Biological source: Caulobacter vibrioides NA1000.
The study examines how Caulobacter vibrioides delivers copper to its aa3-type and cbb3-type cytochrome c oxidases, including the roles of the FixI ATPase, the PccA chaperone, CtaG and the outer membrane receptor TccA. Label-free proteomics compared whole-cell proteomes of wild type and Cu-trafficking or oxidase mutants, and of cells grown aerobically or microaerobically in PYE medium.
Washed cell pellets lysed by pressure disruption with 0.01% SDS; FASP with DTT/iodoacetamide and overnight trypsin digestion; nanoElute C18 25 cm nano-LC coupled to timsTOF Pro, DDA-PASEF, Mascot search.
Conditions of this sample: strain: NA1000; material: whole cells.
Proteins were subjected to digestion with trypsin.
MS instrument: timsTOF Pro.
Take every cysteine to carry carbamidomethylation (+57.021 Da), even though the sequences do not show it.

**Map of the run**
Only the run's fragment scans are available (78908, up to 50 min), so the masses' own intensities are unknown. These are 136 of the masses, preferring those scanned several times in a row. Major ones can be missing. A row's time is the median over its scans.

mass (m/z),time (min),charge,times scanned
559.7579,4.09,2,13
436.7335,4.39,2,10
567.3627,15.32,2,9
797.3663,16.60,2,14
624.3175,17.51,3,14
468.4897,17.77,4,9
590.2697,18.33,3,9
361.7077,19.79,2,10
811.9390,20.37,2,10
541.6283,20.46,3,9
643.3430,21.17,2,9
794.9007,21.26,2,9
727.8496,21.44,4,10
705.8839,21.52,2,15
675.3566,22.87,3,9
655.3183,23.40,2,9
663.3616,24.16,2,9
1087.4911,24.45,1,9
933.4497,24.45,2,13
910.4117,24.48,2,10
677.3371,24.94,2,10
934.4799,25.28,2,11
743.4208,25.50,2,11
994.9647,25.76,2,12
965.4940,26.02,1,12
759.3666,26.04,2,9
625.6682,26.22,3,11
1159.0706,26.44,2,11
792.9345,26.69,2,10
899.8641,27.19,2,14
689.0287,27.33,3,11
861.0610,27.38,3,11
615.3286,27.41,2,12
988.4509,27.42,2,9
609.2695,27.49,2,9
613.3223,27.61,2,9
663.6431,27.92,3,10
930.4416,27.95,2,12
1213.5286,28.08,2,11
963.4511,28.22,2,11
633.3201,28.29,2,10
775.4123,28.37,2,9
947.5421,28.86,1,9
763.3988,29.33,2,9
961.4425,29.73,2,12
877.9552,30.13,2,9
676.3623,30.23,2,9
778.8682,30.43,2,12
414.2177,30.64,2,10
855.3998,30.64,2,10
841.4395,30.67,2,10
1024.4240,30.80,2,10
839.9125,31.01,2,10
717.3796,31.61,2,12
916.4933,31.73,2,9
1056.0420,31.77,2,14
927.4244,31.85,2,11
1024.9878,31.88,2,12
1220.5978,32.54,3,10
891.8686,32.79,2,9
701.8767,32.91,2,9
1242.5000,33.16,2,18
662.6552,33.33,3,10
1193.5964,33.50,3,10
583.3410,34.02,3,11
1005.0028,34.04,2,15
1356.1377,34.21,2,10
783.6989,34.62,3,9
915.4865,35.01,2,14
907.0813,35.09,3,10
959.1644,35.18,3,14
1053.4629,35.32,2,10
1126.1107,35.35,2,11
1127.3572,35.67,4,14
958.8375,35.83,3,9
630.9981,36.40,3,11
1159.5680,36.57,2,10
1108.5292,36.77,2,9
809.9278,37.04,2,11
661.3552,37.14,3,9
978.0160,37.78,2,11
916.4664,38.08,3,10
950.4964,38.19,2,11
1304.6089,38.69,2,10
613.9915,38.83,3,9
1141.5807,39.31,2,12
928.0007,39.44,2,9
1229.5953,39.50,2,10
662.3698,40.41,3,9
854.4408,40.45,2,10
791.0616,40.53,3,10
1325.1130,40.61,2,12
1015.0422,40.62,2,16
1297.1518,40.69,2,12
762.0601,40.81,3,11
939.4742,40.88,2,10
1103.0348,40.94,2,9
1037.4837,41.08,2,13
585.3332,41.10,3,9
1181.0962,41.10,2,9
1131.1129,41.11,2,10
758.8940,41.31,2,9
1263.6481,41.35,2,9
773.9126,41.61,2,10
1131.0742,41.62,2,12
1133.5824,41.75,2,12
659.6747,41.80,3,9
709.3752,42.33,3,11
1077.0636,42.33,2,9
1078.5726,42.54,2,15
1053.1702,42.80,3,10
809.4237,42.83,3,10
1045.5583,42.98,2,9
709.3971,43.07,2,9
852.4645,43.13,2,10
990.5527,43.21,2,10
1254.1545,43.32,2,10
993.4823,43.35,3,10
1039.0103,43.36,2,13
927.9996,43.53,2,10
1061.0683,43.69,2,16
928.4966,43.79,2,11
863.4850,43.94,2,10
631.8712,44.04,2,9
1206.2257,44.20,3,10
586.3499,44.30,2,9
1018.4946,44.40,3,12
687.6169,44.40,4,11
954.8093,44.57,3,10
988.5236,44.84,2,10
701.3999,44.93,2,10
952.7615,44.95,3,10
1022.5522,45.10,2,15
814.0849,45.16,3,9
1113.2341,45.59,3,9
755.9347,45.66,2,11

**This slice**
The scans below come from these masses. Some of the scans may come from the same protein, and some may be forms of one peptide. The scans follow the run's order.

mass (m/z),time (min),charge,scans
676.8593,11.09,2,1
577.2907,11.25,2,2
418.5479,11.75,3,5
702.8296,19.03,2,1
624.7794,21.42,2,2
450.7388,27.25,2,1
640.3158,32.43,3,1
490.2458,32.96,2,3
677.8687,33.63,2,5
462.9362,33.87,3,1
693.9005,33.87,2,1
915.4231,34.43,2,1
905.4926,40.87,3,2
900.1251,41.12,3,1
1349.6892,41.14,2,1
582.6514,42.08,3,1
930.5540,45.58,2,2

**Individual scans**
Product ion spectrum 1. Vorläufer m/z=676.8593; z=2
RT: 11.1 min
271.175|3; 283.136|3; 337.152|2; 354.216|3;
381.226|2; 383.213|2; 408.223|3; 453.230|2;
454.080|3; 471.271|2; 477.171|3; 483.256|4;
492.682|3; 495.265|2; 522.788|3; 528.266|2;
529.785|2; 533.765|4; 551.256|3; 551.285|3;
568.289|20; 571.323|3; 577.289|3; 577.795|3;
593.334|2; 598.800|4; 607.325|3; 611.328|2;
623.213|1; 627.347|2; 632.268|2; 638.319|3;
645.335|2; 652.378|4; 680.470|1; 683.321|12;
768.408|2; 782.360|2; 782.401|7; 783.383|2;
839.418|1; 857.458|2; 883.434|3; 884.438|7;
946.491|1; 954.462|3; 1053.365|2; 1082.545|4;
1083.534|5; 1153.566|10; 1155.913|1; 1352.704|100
Peak annotations: 271.18 = b3+; 381.23 = b4-H2O+; 383.21 = y3+; 568.29 = y5+; 571.32 = b6+; 577.29 = y11++; 577.80 = y11++ isotope; 652.38 = b7-H2O+; 683.32 = y6+; 782.40 = y7+; 883.43 = y8+; 954.46 = y9+; 1082.55 = y10+; 1153.57 = y11+; 1352.70 = precursor+
ID: AKAQATVDNAHAR
Estimated probability: 0.99
Protein: Inositol monophosphatase (CCNA_00309, A0A0H3C6H7)

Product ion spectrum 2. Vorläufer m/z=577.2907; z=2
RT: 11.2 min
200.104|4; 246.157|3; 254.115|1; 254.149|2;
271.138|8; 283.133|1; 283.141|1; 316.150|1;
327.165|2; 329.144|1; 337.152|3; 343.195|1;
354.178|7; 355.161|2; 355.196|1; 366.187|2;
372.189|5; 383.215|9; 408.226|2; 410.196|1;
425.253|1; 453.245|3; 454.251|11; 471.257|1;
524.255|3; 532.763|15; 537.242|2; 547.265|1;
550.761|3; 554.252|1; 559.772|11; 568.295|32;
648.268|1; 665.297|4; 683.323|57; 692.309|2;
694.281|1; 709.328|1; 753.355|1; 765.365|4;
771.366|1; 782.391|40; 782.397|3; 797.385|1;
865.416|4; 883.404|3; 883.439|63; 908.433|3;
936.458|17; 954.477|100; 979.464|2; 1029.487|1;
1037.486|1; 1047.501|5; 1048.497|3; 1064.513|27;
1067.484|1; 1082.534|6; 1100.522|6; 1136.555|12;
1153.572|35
Against scan 1, the neutral mass is about 199.14 Da lighter. Recurring here: that scan's y3+, y5+, y6+, y7+, y8+, y9+ and y10+. Shifted by that mass: that scan's b6+ to 372.19 (b4+ here).
Peak annotations: 200.10 = b2+; 246.16 = y2+; 254.12 = b3-NH3+; 271.14 = b3+; 316.15 = int. TVD; 329.14 = int. VDN; 354.18 = b4-H2O+; 355.16 = b4-NH3+; 366.19 = y3-NH3+; 372.19 = b4+; 383.22 = y3+; 453.25 = b5-H2O+; 454.25 = y4+; 471.26 = b5+; 532.76 = y10-H2O++; 568.30 = y5+; 683.32 = y6+; 753.36 = b8-H2O+; 765.37 = y7-NH3+; 771.37 = b8+; 782.39 = y7+; 883.44 = y8+; 908.43 = b9+; 936.46 = y9-H2O+; 954.48 = y9+; 979.46 = b10+; 1082.53 = y10+; 1153.57 = precursor+
ID: AQATVDNAHAR
Estimated probability: 0.99
Protein: Inositol monophosphatase (CCNA_00309, A0A0H3C6H7)

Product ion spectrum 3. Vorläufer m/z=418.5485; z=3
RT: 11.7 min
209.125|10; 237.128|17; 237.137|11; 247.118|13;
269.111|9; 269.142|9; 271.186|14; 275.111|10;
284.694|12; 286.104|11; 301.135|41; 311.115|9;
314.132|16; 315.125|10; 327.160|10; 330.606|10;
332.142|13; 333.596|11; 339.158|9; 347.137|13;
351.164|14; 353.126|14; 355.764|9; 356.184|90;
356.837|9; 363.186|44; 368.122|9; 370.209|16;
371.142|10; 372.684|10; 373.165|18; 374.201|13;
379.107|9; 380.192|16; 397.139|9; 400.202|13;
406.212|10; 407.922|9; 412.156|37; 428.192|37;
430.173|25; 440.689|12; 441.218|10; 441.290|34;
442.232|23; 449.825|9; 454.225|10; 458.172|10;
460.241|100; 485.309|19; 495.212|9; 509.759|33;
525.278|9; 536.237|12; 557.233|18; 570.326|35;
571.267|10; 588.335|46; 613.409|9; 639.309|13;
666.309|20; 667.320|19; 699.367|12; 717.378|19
Peak annotations: 237.14 = b2+; 314.13 = int. PSE; 356.18 = b3-H2O+; 363.19 = y3+; 374.20 = b3+; 400.20 = int. VHY; 430.17 = int. HYE; 442.23 = y4-H2O+; 460.24 = y4+; 570.33 = y5-H2O+; 588.34 = y5+; 666.31 = b5+; 699.37 = y6-H2O+; 717.38 = y6+
ID: HVHYEKPSEK
Estimated probability: 0.99
Protein: Small ribosomal subunit protein bS21 (rpsU, Q9A3A7)

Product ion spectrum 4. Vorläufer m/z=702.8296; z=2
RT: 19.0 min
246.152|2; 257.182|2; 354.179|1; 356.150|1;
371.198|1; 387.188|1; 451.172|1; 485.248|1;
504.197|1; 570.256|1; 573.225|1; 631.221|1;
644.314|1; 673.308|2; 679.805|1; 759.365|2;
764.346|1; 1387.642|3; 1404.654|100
Peak annotations: 246.15 = y2+; 354.18 = b3-NH3+; 371.20 = b3+; 504.20 = y4-NH3+; 570.26 = b5-NH3+; 1404.65 = precursor+
ID: RVDESSPICDAR
Estimated probability: 0.60
Protein: Pilus assembly ATPase CpaF (cpaF, A0A0H3CDS2), if the peptide is right

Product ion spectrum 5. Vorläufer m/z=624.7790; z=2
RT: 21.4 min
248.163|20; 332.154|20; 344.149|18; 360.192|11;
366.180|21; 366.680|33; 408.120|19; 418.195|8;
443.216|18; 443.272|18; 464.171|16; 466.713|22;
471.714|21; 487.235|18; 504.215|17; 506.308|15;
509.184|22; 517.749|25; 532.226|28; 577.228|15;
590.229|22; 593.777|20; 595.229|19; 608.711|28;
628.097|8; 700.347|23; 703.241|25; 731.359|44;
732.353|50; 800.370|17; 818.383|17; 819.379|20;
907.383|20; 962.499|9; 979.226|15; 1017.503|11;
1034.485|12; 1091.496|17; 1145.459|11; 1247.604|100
Peak annotations: 344.15 = b3+; 366.18 = y6++; 731.36 = y6+; 800.37 = y7-H2O+; 818.38 = y7+
ID: VDESSPICDAR
Estimated probability: 0.90
Protein: Pilus assembly ATPase CpaF (cpaF, A0A0H3CDS2)

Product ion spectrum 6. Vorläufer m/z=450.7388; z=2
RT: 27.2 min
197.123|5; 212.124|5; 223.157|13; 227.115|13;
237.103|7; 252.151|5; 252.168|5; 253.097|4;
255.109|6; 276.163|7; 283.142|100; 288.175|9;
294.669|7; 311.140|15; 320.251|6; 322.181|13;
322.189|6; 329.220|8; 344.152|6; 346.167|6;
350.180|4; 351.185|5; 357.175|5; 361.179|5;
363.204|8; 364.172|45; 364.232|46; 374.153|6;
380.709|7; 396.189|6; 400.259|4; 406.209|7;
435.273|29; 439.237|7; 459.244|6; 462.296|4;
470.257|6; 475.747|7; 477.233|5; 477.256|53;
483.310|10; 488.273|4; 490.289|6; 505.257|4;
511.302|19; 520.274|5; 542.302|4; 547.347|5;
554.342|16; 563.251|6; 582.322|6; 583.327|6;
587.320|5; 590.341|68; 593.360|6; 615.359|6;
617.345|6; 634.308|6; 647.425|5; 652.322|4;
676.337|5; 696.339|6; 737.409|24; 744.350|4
Peak annotations: 227.12 = y2+; 283.14 = a2+; 311.14 = b2+; 322.19 = int. IHA; 364.17 = y3+; 364.23 = int. IIH; 406.21 = b3-H2O+; 435.27 = int. IIHA; 459.24 = y4-H2O+; 477.26 = y4+; 511.30 = int. FIIH; 590.34 = y5+; 737.41 = y6+
ID: YFIIHAH
Estimated probability: 0.99
Protein: Inositol monophosphatase (CCNA_00309, A0A0H3C6H7)

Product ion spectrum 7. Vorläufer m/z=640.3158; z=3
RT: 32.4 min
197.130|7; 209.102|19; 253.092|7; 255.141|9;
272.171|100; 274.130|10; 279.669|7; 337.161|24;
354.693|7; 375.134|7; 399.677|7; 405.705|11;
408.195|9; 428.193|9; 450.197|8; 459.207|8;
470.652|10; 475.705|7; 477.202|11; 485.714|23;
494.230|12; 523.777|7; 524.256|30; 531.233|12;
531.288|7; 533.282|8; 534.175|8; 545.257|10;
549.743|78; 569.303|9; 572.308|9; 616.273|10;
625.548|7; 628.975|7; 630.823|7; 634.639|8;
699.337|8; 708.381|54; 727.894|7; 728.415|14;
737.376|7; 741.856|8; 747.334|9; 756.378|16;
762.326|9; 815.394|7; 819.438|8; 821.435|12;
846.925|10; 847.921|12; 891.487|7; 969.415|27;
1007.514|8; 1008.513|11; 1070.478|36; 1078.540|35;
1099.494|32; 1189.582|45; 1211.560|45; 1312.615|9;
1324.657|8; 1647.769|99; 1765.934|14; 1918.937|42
Peak annotations: 209.10 = b2+; 253.09 = int. HD; 255.14 = y2-NH3+; 272.17 = y2+; 337.16 = b3+; 354.69 = y6++; 408.20 = b4+; 428.19 = b7++; 477.20 = b8-NH3++; 485.71 = b8++; 523.78 = y9-H2O++; 524.26 = y4+; 545.26 = b5+; 549.74 = b9++; 634.64 = precursor-NH3+++; 708.38 = y6+; 756.38 = y12++; 815.39 = b14-H2O++; 846.93 = y14-H2O++; 1211.56 = b10+; 1324.66 = b11+; 1647.77 = b14+; 1918.94 = precursor+
ID: AHQAHYFDQLLAHDPR
Estimated probability: 0.99
Protein: D-mannonate oxidoreductase (CCNA_01554, A0A0H3C9R1)

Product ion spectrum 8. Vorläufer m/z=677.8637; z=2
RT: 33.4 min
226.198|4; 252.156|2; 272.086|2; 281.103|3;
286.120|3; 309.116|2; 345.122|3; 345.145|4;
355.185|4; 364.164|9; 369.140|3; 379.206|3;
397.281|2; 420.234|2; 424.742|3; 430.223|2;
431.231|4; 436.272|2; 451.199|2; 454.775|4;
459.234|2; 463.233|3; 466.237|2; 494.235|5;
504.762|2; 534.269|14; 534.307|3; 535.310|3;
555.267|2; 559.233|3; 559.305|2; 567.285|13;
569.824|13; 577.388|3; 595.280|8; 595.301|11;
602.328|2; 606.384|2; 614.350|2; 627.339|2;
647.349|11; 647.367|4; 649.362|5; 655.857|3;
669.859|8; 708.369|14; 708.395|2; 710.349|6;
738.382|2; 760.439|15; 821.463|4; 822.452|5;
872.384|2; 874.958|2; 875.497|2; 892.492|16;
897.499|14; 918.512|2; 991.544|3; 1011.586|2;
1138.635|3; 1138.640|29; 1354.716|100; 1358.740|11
Peak annotations: 345.15 = b4+; 364.16 = y3+; 379.21 = int. AGLH; 397.28 = int. LIAV; 463.23 = y4+; 534.27 = y5+; 534.31 = y10++; 567.29 = b11-H2O++; 569.82 = y11++; 595.28 = b6+; 627.34 = y12++; 647.35 = y6+; 708.37 = b7+; 760.44 = y7+; 821.46 = b8+; 892.49 = b9+; 897.50 = y8+; 991.54 = b10+; 1138.64 = y11+; 1354.72 = precursor+
ID: TDAGLHLIAVCGK
Estimated probability: 0.99
Protein: Parvulin-like PPIase (CCNA_01759, A0A0H3C8Y4)

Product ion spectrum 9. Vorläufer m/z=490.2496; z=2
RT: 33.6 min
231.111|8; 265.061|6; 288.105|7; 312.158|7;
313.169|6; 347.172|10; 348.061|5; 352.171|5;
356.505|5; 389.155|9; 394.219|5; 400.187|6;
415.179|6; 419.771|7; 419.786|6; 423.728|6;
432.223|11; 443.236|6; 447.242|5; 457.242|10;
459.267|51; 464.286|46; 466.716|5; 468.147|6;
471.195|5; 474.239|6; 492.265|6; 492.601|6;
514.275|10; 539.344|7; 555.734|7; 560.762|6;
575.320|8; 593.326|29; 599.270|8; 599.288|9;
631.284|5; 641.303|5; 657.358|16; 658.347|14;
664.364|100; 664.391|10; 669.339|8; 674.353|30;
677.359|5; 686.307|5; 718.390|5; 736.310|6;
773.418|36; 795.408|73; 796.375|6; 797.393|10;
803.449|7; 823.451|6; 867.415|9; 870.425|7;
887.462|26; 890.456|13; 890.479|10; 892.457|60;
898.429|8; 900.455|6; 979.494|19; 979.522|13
Peak annotations: 464.29 = y4+; 575.32 = y5-H2O+; 593.33 = y5+; 599.29 = int. PMAEGL; 664.36 = y6+; 686.31 = b7+; 795.41 = y7+; 892.46 = y8+; 979.49 = precursor+
ID: SPMAEGLFK
Estimated probability: 0.99
Protein: Arsenate reductase (CCNA_02429, A0A0H3CC27)

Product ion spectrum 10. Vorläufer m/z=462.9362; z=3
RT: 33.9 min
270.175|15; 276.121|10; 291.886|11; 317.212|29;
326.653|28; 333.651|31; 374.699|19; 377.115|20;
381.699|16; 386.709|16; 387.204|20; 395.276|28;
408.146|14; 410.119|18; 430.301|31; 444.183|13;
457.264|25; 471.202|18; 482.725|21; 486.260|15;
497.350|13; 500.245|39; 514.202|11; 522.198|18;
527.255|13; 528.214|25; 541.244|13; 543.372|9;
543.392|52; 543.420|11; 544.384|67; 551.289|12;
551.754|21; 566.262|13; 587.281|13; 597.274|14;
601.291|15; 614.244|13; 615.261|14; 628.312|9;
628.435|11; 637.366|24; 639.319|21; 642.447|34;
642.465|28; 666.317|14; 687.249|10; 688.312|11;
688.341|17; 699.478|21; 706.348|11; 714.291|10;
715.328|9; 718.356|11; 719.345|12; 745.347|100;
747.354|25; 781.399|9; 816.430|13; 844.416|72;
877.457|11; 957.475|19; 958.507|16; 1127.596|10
Peak annotations: 430.30 = y4+; 457.26 = precursor-NH3+++; 500.25 = b4+; 543.39 = y5+; 601.29 = b5+; 637.37 = y12++; 642.45 = y6+; 699.48 = y7+; 745.35 = b7+; 844.42 = b8+
ID: LDRDTSGVLLLGK
Estimated probability: 0.99
Protein: Pseudouridine synthase (CCNA_02059, A0A0H3C9P6)

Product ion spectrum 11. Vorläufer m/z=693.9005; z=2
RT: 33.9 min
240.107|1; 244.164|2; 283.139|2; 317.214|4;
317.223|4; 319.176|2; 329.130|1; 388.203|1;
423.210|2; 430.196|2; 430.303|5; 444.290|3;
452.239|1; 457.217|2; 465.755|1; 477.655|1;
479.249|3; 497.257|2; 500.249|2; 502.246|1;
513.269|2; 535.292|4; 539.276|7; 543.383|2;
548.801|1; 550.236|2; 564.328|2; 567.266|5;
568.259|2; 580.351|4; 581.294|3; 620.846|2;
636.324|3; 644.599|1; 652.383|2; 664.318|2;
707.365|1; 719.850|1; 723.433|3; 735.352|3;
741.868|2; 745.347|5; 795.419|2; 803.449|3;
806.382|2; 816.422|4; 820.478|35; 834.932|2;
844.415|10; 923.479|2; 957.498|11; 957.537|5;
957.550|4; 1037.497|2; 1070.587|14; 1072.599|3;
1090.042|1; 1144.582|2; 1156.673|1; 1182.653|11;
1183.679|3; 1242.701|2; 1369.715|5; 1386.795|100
Same neutral mass as scan 10, at another charge and at about the same time. The peaks in common include scan 10's b4+, b7+, b8+, y4+ and y5+.
Peak annotations: 317.21 = y3+; 430.30 = y4+; 444.29 = y9++; 479.25 = b9++; 500.25 = b4+; 543.38 = y5+; 620.85 = b12++; 745.35 = b7+; 816.42 = a8+; 844.42 = b8+; 957.50 = b9+; 1070.59 = b10+; 1183.68 = b11+; 1386.80 = precursor+
ID: LDRDTSGVLLLGK
Estimated probability: 0.99
Protein: Pseudouridine synthase (CCNA_02059, A0A0H3C9P6)
Probable second peptide in the scan: MAGKPACTLLHLGPGYANGAANLHNAR (4+), giving 388.20 = b4+; 497.26 = y4+; 795.42 = y7+; 923.48 = y9+

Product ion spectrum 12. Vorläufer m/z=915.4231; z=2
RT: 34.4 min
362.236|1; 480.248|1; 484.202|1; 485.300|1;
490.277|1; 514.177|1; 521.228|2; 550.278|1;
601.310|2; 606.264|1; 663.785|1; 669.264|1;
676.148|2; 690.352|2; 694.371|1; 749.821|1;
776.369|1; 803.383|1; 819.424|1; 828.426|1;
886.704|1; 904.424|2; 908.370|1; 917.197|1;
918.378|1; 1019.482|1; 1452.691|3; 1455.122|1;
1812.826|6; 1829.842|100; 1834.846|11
Peak annotations: 490.28 = y4+; 601.31 = y5-H2O+; 606.26 = b11++; 690.35 = y6+; 1019.48 = y9+; 1829.84 = precursor+
ID: KFGFSEDEAEAEPFAR
Estimated probability: 0.90
Protein: Pseudouridine synthase (CCNA_02059, A0A0H3C9P6)

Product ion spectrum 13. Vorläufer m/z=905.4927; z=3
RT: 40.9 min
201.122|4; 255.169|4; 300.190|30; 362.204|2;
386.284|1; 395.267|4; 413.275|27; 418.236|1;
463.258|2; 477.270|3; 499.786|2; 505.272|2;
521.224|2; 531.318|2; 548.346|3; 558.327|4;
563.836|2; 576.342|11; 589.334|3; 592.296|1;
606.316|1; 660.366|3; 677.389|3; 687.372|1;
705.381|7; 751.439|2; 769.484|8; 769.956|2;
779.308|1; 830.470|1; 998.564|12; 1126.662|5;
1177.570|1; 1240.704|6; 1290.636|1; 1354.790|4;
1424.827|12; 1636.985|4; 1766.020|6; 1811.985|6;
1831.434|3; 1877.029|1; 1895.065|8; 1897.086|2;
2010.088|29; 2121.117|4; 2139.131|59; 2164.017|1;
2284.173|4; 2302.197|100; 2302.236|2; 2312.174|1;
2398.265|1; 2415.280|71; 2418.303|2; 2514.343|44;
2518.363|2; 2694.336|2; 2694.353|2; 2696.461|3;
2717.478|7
Peak annotations: 201.12 = b2+; 300.19 = b3+; 362.20 = y4+; 395.27 = b4-H2O+; 413.28 = b4+; 499.79 = y11++; 521.22 = int. LYED; 548.35 = a5+; 558.33 = b5-H2O+; 563.84 = y12++; 576.34 = b5+; 589.33 = y6+; 660.37 = y7+; 677.39 = y14++; 687.37 = b6-H2O+; 705.38 = b6+; 830.47 = y9+; 998.56 = y11+; 1126.66 = y12+; 1177.57 = b10+; 1240.70 = y13+; 1290.64 = b11+; 1424.83 = y15+; 1636.99 = y17+; 1766.02 = y18+; 1877.03 = y19-H2O+; 1895.07 = y19+; 2010.09 = y20+; 2121.12 = y21-H2O+; 2139.13 = y21+; 2284.17 = y22-H2O+; 2302.20 = y22+; 2398.27 = y23-NH3+; 2415.28 = y23+; 2514.34 = y24+
ID: SLVLYEDEEVLALNKPAGLAVQGGTK
Estimated probability: 0.99
Protein: Pseudouridine synthase (CCNA_02059, A0A0H3C9P6)

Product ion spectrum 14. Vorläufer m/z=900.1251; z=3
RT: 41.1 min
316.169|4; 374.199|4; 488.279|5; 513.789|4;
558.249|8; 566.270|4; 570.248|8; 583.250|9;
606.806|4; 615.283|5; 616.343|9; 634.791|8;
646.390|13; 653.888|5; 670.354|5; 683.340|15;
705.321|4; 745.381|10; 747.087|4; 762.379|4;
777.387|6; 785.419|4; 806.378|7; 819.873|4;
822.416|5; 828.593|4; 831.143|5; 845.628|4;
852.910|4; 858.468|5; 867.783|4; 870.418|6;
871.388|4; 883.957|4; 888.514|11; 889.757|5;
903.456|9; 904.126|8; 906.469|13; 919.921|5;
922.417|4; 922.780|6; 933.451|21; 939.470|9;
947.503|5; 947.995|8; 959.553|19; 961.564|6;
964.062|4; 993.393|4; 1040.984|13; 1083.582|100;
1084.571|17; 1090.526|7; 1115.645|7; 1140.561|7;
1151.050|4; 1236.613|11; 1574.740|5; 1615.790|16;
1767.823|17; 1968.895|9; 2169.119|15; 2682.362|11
Peak annotations: 316.17 = int. LMA; 488.28 = y4+; 616.34 = y5+; 683.34 = int. PTQENL; 745.38 = y6+; 858.47 = y7+; 933.45 = b9+; 947.50 = y16++; 1083.58 = y9+; 1236.61 = y22++; 1615.79 = b15+
ID: LLMATSGMQPTQENLPQIEQEALR
Estimated probability: 0.90
Protein: Parvulin-like PPIase (CCNA_01759, A0A0H3C8Y4)

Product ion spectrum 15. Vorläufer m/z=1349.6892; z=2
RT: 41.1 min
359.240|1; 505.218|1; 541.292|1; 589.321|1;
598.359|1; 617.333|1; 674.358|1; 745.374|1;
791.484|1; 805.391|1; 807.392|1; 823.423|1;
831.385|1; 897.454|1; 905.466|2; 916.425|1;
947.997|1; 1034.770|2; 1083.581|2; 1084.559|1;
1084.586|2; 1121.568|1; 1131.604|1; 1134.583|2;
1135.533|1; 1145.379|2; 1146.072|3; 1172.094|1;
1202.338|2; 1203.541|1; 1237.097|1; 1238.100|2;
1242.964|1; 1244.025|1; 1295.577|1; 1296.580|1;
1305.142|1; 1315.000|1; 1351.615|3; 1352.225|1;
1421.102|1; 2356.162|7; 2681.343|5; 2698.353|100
Peak annotations: 359.24 = y3+; 617.33 = b6+; 674.36 = b7+; 745.37 = y6+; 805.39 = b8+; 916.43 = b9-NH3+; 1083.58 = y9+; 1084.59 = y9+ isotope; 2698.35 = precursor+
ID: LLMATSGMQPTQENLPQIEQEALR
Estimated probability: 0.90
Protein: Parvulin-like PPIase (CCNA_01759, A0A0H3C8Y4)

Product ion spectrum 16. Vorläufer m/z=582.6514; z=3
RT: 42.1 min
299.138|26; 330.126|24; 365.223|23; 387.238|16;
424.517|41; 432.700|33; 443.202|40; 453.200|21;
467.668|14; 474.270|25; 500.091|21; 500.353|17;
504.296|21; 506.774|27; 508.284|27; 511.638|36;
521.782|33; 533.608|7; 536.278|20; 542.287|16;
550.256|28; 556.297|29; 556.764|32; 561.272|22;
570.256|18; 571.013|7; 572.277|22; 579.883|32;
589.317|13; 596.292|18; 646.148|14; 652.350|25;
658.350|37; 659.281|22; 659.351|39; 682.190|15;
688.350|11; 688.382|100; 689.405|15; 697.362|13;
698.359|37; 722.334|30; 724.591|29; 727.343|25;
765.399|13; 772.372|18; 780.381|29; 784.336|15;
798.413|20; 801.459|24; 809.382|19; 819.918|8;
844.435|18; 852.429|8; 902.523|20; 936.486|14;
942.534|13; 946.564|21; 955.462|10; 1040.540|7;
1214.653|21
Peak annotations: none
ID: no peptide assigned

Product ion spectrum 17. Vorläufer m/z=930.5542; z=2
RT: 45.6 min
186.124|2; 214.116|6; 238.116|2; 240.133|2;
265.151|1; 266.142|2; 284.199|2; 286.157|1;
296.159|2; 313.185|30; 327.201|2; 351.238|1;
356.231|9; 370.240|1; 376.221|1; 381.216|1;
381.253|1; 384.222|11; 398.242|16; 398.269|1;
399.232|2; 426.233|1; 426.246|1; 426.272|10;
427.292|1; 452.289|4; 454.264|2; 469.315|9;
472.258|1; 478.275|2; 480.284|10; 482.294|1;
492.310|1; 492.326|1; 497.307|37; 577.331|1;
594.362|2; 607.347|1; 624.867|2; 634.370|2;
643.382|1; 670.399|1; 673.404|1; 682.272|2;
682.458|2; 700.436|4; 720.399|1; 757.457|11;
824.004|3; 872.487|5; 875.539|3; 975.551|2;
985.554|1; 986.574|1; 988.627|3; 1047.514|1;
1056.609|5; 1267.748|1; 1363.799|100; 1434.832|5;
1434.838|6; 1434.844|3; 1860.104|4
Peak annotations: 186.12 = a2+; 214.12 = b2+; 284.20 = int. VIA; 296.16 = b3-NH3+; 313.19 = b3+; 327.20 = int. NVI; 398.24 = int. NVIA; 426.27 = b4+; 469.32 = a5+; 480.28 = b5-NH3+; 497.31 = b5+; 577.33 = b6-NH3+; 594.36 = b6+; 607.35 = int. PPLALD; 624.87 = y12-H2O++; 673.40 = b7-H2O+; 700.44 = y6+; 757.46 = y7+; 824.00 = y16++; 872.49 = y8+; 875.54 = b9+; 985.55 = y9+; 988.63 = b10+; 1056.61 = y10+; 1363.80 = y13+; 1434.83 = y14+; 1860.10 = precursor+
ID: VNVIAPPLALDGPTLTIR
Estimated probability: 0.99
Protein: Pilus assembly ATPase CpaF (cpaF, A0A0H3CDS2)

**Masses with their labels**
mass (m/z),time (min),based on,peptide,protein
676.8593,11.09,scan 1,AKAQATVDNAHAR,Inositol monophosphatase (A0A0H3C6H7)
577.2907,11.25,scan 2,AQATVDNAHAR,Inositol monophosphatase (A0A0H3C6H7)
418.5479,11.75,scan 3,HVHYEKPSEK,rpsU
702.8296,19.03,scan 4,RVDESSPICDAR (uncertain),"cpaF, if the peptide is right"
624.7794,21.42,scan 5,VDESSPICDAR,cpaF
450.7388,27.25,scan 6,YFIIHAH,Inositol monophosphatase (A0A0H3C6H7)
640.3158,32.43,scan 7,AHQAHYFDQLLAHDPR,D-mannonate oxidoreductase (A0A0H3C9R1)
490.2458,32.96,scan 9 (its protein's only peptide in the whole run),SPMAEGLFK,Arsenate reductase (A0A0H3CC27) (rests on one peptide)
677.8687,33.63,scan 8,TDAGLHLIAVCGK,Parvulin-like PPIase (A0A0H3C8Y4)
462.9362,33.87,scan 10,LDRDTSGVLLLGK,Pseudouridine synthase (A0A0H3C9P6)
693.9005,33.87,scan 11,LDRDTSGVLLLGK,Pseudouridine synthase (A0A0H3C9P6)
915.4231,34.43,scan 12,KFGFSEDEAEAEPFAR,Pseudouridine synthase (A0A0H3C9P6)
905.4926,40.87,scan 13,SLVLYEDEEVLALNKPAGLAVQGGTK,Pseudouridine synthase (A0A0H3C9P6)
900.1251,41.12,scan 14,LLMATSGMQPTQENLPQIEQEALR,Parvulin-like PPIase (A0A0H3C8Y4)
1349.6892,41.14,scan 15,LLMATSGMQPTQENLPQIEQEALR,Parvulin-like PPIase (A0A0H3C8Y4)
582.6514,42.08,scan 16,unassigned,-
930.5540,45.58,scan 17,VNVIAPPLALDGPTLTIR,cpaF

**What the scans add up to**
- Scans 1, 2 and 6: 3 peptides of Inositol monophosphatase (CCNA_00309, A0A0H3C6H7). These scans cover residues 50-69 of its 77 residues.
- Scans 5 and 17: 2 peptides of Pilus assembly ATPase CpaF (cpaF, A0A0H3CDS2). These scans cover residues 207-217 and 224-241 of its 501 residues. Scan 4 may belong here too.
- Scans 8, 14 and 15: 2 peptides of Parvulin-like PPIase (CCNA_01759, A0A0H3C8Y4). These scans cover residues 77-100 and 395-407 of its 449 residues.
- Scans 10, 11, 12 and 13: 3 peptides of Pseudouridine synthase (CCNA_02059, A0A0H3C9P6). These scans cover residues 91-116, 141-153 and 310-325 of its 331 residues.